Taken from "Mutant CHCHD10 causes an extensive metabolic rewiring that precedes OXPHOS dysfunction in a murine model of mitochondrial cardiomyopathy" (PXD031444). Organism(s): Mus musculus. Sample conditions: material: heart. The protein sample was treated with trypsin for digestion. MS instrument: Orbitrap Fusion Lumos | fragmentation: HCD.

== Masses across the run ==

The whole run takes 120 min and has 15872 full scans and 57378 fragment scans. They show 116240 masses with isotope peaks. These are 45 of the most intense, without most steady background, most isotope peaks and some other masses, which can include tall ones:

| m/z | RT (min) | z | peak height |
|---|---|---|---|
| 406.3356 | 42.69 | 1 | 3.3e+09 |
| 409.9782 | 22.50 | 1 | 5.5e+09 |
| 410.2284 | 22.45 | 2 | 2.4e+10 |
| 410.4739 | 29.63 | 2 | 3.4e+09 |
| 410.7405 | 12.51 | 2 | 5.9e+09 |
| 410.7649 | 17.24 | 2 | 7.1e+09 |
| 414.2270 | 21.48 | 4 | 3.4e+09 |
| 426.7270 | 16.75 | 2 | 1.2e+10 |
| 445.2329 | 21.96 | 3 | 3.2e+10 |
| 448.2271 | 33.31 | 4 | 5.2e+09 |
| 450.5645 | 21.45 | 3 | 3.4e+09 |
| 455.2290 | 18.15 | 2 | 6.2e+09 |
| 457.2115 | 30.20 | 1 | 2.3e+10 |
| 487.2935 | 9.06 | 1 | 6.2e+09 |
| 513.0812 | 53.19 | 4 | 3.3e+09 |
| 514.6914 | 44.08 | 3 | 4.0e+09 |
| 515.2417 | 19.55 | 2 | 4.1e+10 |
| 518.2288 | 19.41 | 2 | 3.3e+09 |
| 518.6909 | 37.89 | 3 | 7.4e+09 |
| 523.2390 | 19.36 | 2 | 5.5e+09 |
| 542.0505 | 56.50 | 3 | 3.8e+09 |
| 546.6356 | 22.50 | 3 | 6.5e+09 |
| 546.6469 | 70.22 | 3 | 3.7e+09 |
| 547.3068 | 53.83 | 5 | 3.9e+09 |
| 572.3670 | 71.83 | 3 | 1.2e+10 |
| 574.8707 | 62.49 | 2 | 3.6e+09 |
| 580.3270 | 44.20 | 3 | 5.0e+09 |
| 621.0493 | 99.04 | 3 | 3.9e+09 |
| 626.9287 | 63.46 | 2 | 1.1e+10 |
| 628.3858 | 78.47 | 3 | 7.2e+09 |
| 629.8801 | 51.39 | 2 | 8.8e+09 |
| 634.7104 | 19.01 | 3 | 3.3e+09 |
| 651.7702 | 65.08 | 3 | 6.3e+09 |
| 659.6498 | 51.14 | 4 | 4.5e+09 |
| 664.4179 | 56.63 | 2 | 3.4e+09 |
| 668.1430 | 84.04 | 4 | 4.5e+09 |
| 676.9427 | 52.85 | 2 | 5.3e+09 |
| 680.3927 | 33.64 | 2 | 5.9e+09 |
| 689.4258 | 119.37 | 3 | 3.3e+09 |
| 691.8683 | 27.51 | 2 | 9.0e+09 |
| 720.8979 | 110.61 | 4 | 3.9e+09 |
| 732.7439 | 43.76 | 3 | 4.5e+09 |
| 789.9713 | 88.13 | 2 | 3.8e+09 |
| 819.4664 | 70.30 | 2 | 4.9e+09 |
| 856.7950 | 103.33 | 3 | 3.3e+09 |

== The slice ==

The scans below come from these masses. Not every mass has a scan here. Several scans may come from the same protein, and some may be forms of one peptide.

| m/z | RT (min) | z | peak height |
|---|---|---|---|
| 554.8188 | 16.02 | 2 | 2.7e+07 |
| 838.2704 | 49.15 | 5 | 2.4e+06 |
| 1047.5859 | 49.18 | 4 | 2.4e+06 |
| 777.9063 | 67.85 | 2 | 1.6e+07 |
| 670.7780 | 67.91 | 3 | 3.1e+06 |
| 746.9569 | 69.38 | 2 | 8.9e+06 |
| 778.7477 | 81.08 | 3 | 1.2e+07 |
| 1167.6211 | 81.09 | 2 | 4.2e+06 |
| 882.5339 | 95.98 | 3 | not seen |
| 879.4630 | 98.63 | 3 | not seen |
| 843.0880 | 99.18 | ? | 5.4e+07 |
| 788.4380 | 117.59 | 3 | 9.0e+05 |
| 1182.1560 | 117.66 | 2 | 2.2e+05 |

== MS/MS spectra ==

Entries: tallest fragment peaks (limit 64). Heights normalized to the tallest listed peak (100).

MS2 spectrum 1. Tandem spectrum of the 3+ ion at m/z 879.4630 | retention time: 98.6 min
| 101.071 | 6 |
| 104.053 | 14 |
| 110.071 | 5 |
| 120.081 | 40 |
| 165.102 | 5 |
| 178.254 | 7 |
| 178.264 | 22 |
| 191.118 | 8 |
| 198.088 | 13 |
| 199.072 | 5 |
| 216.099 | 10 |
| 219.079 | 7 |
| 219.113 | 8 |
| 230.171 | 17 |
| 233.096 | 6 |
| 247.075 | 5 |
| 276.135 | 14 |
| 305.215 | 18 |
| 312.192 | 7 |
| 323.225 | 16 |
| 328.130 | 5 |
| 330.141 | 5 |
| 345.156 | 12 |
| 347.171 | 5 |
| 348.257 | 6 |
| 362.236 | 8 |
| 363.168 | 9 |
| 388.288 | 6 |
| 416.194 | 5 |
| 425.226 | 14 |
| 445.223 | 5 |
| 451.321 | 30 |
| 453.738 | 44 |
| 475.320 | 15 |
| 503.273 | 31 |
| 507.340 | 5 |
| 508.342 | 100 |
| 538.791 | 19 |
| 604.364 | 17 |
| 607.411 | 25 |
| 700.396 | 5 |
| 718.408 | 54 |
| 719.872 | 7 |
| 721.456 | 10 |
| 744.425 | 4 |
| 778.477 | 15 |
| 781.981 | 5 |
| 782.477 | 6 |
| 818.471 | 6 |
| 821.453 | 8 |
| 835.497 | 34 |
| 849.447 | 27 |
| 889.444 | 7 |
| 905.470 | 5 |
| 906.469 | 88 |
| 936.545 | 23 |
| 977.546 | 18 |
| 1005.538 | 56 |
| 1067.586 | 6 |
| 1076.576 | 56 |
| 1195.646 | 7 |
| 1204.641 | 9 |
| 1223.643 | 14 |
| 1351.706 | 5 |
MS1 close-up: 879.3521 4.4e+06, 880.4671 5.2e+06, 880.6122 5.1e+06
Suggested sequence: (tmtpro)-GLENMGVAFQSMMTGGNVGK(tmtpro) (90%)
Source protein: Prostaglandin reductase 2 (Ptgr2, Q8VDQ1)
Ions assigned: 451.321 y1, 508.342 y2, 607.411 y3, 721.456 y4, 778.477 y5, 835.497 y6, 936.545 y7, 1067.586 y8, 362.236 b1, 475.320 b2, 604.364 b3, 718.408 b4, 849.447 b5, 906.469 b6, 1005.538 b7, 1076.576 b8, 1223.643 b9, 1351.706 b10, 818.471 y6-NH3, 700.396 b4-H2O, 889.444 b6-NH3, 821.453 a5, 977.546 a7, 1195.646 a9, 191.118 AF-CO internal, 198.088 QS-H2O internal, 216.099 QS internal, 219.079 SM internal, 219.113 AF internal, 233.096 MT internal, 276.135 FQ internal, 330.141 TGGN internal, 345.156 FQS-H2O internal, 347.171 AFQ internal, 363.168 FQS internal, 101.071 imm Q, 104.053 imm M, 120.081 imm F, 305.215 whole tag

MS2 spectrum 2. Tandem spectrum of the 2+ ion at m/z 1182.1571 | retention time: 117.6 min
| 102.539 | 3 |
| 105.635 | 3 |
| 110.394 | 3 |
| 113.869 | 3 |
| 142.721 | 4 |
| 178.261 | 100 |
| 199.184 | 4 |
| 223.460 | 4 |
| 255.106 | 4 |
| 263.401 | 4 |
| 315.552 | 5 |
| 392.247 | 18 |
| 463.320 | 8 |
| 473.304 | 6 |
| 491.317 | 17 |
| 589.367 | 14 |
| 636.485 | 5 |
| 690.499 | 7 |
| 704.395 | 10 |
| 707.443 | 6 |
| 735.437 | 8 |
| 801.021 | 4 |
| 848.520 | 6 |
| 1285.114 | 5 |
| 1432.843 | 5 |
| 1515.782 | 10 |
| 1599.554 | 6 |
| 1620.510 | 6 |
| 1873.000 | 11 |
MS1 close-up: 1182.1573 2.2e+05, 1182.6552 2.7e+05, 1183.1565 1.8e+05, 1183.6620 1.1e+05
Suggested sequence: (tmtpro)-SVPFLPLLGGC(cam)VDDTILSR (90%)
Source protein: Large ribosomal subunit protein uL10m (Mrpl10, Q3TBW2)
Ions assigned: 589.367 y5, 704.395 y6, 1515.782 y14, 1873.000 y17, 392.247 b1, 491.317 b2, 735.437 b4, 848.520 b5, 473.304 b2-H2O, 463.320 a2, 707.443 a4

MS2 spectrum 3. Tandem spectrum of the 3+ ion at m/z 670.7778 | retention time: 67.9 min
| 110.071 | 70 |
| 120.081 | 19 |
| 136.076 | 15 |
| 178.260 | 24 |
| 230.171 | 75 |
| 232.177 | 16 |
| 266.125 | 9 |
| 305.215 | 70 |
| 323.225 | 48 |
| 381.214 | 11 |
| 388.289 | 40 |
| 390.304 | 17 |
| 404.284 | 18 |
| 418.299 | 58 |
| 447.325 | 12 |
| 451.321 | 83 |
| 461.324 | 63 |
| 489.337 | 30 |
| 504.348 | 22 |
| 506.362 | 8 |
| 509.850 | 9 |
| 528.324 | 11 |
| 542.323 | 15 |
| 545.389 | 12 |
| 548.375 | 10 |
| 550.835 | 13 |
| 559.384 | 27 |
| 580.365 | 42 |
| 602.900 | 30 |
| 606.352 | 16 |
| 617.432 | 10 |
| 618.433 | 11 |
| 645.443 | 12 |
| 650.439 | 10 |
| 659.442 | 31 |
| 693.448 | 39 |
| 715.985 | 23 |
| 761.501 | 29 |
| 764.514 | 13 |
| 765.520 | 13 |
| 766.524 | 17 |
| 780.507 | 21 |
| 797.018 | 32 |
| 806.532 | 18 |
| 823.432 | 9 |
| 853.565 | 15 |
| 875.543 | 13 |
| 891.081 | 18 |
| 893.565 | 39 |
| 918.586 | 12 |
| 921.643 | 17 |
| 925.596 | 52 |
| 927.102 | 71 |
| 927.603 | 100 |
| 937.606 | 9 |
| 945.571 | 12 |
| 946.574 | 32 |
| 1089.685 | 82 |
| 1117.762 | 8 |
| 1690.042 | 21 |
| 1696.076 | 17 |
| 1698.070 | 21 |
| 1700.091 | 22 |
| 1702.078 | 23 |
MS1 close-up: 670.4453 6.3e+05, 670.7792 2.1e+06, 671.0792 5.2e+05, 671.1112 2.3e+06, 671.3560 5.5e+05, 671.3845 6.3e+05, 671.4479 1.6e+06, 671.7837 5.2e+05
Suggested sequence: (tmtpro)-IAK(tmtpro)PVSLLEK(tmtpro) (99%)
Source protein: Myc box-dependent-interacting protein 1 (Bin1, O08539)
Ions assigned: 451.321 y1, 580.365 y2, 693.448 y3, 806.532 y4, 893.565 y5, 1089.685 y7, 761.501 y8^2+, 797.018 y9^2+, 418.299 b1, 489.337 b2, 921.643 b3, 461.324 b3^2+, 509.850 b4^2+, 1117.762 b5, 559.384 b5^2+, 602.900 b6^2+, 659.442 b7^2+, 715.985 b8^2+, 780.507 b9^2+, 650.439 b7-H2O^2+, 390.304 a1, 504.348 AK(tmtpro) internal, 305.215 whole tag

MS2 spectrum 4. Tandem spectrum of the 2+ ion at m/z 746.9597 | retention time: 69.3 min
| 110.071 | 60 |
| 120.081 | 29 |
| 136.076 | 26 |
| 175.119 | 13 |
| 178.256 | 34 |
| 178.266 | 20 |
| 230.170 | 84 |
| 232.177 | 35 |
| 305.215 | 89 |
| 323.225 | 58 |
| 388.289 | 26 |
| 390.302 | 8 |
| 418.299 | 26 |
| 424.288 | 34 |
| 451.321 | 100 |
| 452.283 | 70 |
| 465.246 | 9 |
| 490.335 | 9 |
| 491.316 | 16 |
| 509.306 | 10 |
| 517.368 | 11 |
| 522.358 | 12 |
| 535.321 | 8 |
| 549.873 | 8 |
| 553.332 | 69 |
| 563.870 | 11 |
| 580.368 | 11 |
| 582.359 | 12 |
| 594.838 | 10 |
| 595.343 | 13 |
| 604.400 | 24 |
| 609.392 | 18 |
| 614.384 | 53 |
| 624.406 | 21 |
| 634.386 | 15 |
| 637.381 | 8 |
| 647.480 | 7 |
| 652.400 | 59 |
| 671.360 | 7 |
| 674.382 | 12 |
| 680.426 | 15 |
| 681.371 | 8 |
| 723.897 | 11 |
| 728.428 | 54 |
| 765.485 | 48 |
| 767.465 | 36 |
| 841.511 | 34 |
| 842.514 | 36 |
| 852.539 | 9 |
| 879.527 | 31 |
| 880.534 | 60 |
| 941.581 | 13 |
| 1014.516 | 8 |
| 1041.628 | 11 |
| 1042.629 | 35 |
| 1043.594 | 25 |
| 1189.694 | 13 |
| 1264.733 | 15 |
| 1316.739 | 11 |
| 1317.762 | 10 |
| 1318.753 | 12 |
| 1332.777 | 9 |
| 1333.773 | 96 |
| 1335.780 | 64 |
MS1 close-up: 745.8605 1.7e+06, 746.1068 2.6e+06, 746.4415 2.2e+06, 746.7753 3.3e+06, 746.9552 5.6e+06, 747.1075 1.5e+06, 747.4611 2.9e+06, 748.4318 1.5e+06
Suggested sequence: (tmtpro)-FTVLNYK(tmtpro) (99%)
Source protein: Prostaglandin reductase 2 (Ptgr2, Q8VDQ1)
Ions assigned: 451.321 y1, 614.384 y2, 728.428 y3, 841.511 y4, 1041.628 y6, 452.283 b1, 553.332 b2, 652.400 b3, 765.485 b4, 879.527 b5, 535.321 b2-H2O, 634.386 b3-H2O, 424.288 a1, 624.406 a3, 120.081 imm F, 136.076 imm Y, 305.215 whole tag, 842.514 y4 13C

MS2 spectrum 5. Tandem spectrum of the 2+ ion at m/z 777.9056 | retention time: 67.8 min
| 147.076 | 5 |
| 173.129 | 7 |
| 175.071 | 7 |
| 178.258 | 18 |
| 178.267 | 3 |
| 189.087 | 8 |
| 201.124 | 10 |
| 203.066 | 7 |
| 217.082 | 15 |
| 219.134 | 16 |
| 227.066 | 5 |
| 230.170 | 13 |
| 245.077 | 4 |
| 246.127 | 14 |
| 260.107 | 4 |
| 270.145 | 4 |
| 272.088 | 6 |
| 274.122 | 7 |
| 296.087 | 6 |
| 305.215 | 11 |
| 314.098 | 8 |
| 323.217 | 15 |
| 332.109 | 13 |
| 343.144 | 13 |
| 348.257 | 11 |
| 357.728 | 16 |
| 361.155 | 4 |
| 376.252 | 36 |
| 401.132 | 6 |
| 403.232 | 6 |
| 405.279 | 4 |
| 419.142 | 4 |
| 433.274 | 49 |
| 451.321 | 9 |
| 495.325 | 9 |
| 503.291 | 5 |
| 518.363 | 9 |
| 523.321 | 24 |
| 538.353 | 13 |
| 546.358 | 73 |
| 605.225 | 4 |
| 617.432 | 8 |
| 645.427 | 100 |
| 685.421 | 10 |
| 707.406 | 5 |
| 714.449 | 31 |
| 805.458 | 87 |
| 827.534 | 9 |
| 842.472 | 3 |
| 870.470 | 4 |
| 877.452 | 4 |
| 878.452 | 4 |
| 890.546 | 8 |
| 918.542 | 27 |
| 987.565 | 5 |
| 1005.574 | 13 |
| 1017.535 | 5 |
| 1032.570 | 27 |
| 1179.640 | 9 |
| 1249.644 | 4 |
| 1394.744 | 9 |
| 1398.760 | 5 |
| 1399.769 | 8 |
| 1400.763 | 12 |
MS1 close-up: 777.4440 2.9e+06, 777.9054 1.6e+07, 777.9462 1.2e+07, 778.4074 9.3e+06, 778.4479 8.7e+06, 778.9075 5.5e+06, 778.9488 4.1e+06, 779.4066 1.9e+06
Suggested sequence: (tmtpro)-QIVC(cam)ISEDSSL (99%)
Source protein: Prostaglandin reductase 2 (Ptgr2, Q8VDQ1)
Ions assigned: 219.134 y2, 433.274 b1, 546.358 b2, 645.427 b3, 805.458 b4, 918.542 b5, 1005.574 b6, 1249.644 b8, 201.124 y2-H2O, 987.565 b6-H2O, 405.279 a1, 518.363 a2, 617.432 a3, 890.546 a5, 147.076 SS-CO internal, 175.071 SS internal, 189.087 SE-CO internal, 203.066 DS internal, 217.082 SE internal, 227.066 ED-H2O internal, 245.077 ED internal, 246.127 C(cam)I-CO internal, 260.107 VC(cam) internal, 274.122 C(cam)I internal, 314.098 SED-H2O internal, 332.109 SED internal, 343.144 C(cam)IS-H2O internal, 361.155 C(cam)IS internal, 419.142 SEDS internal, 305.215 whole tag
Further peaks fit a co-eluting peptide: (tmtpro)-AFPSYFSK(tmtpro), charge 2, m/z 777.95; its peaks: 451.321 y1, 523.321 b2, 538.353 y2, 685.421 y3, 707.406 b4, 870.470 b5, 1017.535 b6, 1032.570 y6, 1179.640 y7

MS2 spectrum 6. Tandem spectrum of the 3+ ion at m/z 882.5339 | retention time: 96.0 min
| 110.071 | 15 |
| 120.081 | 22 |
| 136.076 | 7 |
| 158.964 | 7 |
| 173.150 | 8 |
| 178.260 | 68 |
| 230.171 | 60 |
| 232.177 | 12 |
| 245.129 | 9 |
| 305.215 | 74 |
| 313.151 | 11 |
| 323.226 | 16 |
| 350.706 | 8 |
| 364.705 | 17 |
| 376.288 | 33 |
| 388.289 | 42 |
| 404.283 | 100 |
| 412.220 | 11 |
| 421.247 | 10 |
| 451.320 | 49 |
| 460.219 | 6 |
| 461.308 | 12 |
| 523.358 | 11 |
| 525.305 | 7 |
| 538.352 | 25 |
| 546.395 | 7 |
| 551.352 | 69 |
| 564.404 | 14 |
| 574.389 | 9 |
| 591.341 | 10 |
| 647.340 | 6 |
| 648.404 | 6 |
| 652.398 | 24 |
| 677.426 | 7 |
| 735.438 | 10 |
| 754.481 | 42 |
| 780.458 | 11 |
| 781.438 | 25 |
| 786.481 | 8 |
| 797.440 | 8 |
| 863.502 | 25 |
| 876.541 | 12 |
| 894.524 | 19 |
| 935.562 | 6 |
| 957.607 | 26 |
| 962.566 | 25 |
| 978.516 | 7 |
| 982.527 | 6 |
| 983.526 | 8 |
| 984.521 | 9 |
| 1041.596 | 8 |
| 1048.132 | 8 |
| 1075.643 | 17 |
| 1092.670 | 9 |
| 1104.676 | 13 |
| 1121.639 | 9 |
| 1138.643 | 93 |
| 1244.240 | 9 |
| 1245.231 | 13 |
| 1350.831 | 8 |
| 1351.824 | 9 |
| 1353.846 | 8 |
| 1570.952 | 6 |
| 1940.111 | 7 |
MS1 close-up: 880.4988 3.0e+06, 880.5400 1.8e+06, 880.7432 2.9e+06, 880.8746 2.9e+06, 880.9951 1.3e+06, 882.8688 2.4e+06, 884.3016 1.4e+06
Suggested sequence: (tmtpro)-VFPSQVLK(tmtpro)PFLENSK(tmtpro) (99%)
Source protein: Large ribosomal subunit protein uL10m (Mrpl10, Q3TBW2)
Ions assigned: 451.320 y1, 538.352 y2, 652.398 y3, 781.438 y4, 894.524 y5, 1041.596 y6, 1138.643 y7, 1570.952 y8, 1048.132 y13^2+, 404.283 b1, 551.352 b2, 648.404 b3, 735.438 b4, 863.502 b5, 962.566 b6, 1075.643 b7, 754.481 b8^2+, 876.541 b10^2+, 376.288 a1, 523.358 a2, 245.129 FP internal, 313.151 PSQ internal, 412.220 PSQV internal, 460.219 FPSQ internal, 525.305 PSQVL internal, 546.395 LK(tmtpro) internal, 957.607 PSQVLK(tmtpro) internal, 120.081 imm F, 305.215 whole tag

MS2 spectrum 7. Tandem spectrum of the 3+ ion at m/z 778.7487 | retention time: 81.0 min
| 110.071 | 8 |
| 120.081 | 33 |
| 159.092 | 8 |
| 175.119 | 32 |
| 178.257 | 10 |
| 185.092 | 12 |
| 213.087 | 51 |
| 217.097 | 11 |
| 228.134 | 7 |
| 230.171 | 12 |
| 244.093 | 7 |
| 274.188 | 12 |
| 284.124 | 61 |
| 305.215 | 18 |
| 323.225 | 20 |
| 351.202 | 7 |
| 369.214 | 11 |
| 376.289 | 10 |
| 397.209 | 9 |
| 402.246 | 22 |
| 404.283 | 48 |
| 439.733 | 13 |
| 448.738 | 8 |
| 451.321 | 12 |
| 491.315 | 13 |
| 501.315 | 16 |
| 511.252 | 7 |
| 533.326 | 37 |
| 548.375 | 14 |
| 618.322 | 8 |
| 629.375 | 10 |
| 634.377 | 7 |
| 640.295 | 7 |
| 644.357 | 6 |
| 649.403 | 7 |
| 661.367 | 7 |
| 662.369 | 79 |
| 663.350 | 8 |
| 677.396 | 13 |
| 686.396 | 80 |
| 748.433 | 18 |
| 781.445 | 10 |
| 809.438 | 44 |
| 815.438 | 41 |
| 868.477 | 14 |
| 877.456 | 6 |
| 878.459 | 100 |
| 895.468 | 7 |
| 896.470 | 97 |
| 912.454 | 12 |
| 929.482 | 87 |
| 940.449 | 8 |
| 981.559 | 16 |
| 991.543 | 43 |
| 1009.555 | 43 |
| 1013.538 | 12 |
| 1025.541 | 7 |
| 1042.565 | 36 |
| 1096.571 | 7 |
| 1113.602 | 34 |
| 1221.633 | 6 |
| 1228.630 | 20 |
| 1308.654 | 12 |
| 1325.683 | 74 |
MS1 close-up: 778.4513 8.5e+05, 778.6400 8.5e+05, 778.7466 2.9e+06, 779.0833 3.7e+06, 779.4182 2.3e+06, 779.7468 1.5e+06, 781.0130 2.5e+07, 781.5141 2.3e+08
Suggested sequence: (tmtpro)-VEEFSLPDALNEGQVQVR (99%)
Source protein: Prostaglandin reductase 2 (Ptgr2, Q8VDQ1)
Ions assigned: 175.119 y1, 274.188 y2, 402.246 y3, 501.315 y4, 629.375 y5, 686.396 y6, 815.438 y7, 929.482 y8, 1042.565 y9, 1113.602 y10, 1228.630 y11, 1325.683 y12, 663.350 y12^2+, 404.283 b1, 533.326 b2, 662.369 b3, 809.438 b4, 896.470 b5, 1009.555 b6, 1221.633 b8, 912.454 y8-NH3, 1025.541 y9-NH3, 1096.571 y10-NH3, 1308.654 y12-NH3, 644.357 b3-H2O, 878.459 b5-H2O, 991.543 b6-H2O, 376.289 a1, 634.377 a3, 781.445 a4, 868.477 a5, 981.559 a6, 185.092 PD-CO internal, 213.087 PD internal, 228.134 LN internal, 244.093 NE internal, 284.124 PDA internal, 397.209 LPDA internal, 511.252 PDALN internal, 640.295 PDALNE internal, 120.081 imm F, 305.215 whole tag

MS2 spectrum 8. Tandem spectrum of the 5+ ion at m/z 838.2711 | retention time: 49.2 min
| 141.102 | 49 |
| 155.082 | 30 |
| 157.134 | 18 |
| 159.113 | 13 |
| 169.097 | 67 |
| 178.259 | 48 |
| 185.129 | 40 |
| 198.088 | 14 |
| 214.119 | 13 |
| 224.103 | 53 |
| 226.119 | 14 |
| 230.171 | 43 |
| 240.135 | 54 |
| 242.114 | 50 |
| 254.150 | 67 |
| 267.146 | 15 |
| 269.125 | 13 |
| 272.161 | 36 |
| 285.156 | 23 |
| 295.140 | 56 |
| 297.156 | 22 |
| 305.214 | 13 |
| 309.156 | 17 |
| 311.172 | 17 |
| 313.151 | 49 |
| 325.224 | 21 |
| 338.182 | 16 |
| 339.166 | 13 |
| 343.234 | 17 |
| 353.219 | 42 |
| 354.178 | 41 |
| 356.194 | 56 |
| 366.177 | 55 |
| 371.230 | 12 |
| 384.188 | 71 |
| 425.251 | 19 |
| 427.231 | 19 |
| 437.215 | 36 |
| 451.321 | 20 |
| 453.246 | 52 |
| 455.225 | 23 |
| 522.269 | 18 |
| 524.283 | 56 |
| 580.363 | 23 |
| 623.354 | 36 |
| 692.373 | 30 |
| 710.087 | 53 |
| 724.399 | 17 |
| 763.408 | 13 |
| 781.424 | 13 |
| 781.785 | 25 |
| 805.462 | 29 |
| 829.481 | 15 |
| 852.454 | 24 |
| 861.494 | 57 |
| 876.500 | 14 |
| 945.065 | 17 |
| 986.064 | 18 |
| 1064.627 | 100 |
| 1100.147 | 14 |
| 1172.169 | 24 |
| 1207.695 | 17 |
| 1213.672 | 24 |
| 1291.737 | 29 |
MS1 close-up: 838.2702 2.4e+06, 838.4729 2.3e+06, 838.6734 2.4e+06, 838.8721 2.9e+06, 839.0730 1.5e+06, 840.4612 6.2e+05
Suggested sequence: LASVPAGGAVAVSAAPGSAAPAAGSAPAAAEEK(tmtpro)K(tmtpro)DEK(tmtpro) (90%)
Source protein: Large ribosomal subunit protein P2 (Rplp2, P99027)
Ions assigned: 451.321 y1, 580.363 y2, 945.065 y8^2+, 1064.627 y11^2+, 710.087 y11^3+, 1100.147 y12^2+, 1172.169 y14^2+, 781.785 y14^3+, 1207.695 y15^2+, 805.462 y15^3+, 1291.737 y17^2+, 861.494 y17^3+, 185.129 b2, 272.161 b3, 371.230 b4, 724.399 b9, 254.150 b3-H2O, 353.219 b4-H2O, 876.500 b11-H2O, 157.134 a2, 343.234 a4, 214.119 AAA internal, 224.103 PGS-H2O internal, 226.119 PAG internal, 240.135 AAP internal, 242.114 PGS internal, 285.156 GGAV internal, 297.156 AAPG internal, 311.172 AAPA internal, 313.151 APGS internal, 354.178 PAGGA internal, 384.188 PGSAA internal, 453.246 PAGGAV internal, 455.225 PAAGSA internal, 305.214 whole tag

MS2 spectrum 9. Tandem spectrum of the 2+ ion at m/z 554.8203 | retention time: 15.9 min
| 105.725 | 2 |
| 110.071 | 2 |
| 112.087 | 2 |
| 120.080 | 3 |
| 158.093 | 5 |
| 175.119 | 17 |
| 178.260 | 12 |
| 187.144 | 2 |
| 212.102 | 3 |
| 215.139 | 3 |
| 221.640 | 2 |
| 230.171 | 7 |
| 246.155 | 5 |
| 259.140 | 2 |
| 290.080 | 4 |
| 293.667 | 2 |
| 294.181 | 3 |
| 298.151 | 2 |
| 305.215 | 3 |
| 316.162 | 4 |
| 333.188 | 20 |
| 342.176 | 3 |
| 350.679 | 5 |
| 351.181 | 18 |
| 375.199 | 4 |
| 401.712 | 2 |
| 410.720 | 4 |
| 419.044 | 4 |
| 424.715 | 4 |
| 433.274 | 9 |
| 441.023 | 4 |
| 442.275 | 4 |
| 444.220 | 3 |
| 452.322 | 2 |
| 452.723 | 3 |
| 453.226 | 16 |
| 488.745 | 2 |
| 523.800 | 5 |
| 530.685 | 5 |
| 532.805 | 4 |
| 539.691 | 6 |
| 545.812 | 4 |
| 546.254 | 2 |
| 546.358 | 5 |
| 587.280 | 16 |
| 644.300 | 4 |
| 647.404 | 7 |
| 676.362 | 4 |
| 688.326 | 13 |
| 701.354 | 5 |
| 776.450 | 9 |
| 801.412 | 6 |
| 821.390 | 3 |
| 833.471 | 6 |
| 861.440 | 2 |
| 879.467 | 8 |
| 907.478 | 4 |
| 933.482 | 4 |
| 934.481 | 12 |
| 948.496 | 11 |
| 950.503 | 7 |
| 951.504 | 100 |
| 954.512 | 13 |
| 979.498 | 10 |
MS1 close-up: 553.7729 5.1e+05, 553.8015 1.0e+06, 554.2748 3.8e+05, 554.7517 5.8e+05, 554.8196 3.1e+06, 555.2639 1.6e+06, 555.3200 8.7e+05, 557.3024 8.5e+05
Suggested sequence: (tmtpro)-QLTEGTR (99%)
Source protein: Myc box-dependent-interacting protein 1 (Bin1, O08539)
Ions assigned: 175.119 y1, 333.188 y3, 676.362 y6, 433.274 b1, 546.358 b2, 647.404 b3, 776.450 b4, 833.471 b5, 158.093 y1-NH3, 259.140 y2-NH3, 316.162 y3-NH3, 444.220 y4-H2O, 546.254 y5-NH3, 545.812 parent-H2O^2+, 112.087 imm R-NH3, 305.215 whole tag

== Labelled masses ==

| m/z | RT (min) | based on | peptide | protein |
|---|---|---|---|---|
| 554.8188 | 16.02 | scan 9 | (tmtpro)-QLTEGTR | Bin1 |
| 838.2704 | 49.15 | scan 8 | LASVPAGGAVAVSAAPGSAAPAAGSAPAAAEEK(tmtpro)K(tmtpro)DEK(tmtpro) | Rplp2 |
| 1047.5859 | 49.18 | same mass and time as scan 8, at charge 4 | LASVPAGGAVAVSAAPGSAAPAAGSAPAAAEEK(tmtpro)K(tmtpro)DEK(tmtpro) | Rplp2 |
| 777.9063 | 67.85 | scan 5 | (tmtpro)-QIVC(cam)ISEDSSL | Ptgr2 |
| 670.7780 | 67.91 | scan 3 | (tmtpro)-IAK(tmtpro)PVSLLEK(tmtpro) | Bin1 |
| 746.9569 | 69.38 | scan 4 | (tmtpro)-FTVLNYK(tmtpro) | Ptgr2 |
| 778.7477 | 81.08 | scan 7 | (tmtpro)-VEEFSLPDALNEGQVQVR | Ptgr2 |
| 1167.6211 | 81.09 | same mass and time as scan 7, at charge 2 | (tmtpro)-VEEFSLPDALNEGQVQVR | Ptgr2 |
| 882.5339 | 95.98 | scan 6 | (tmtpro)-VFPSQVLK(tmtpro)PFLENSK(tmtpro) | Mrpl10 |
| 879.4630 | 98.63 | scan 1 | (tmtpro)-GLENMGVAFQSMMTGGNVGK(tmtpro) | Ptgr2 |
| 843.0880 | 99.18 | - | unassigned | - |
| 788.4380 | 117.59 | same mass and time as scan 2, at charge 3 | (tmtpro)-SVPFLPLLGGC(cam)VDDTILSR | Mrpl10 |
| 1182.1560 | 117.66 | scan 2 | (tmtpro)-SVPFLPLLGGC(cam)VDDTILSR | Mrpl10 |

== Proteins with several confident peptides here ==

- Scans 1, 4, 5 and 7: 4 peptides of Prostaglandin reductase 2 (Ptgr2, Q8VDQ1). These scans cover residues 25-42, 287-293 and 321-351 of its 351 residues.
- Scans 2 and 6: 2 peptides of Large ribosomal subunit protein uL10m (Mrpl10, Q3TBW2). These scans cover residues 125-139 and 170-188 of its 262 residues.
- Scans 3 and 9: 2 peptides of Myc box-dependent-interacting protein 1 (Bin1, O08539). These scans cover residues 54-60 and 171-180 of its 588 residues.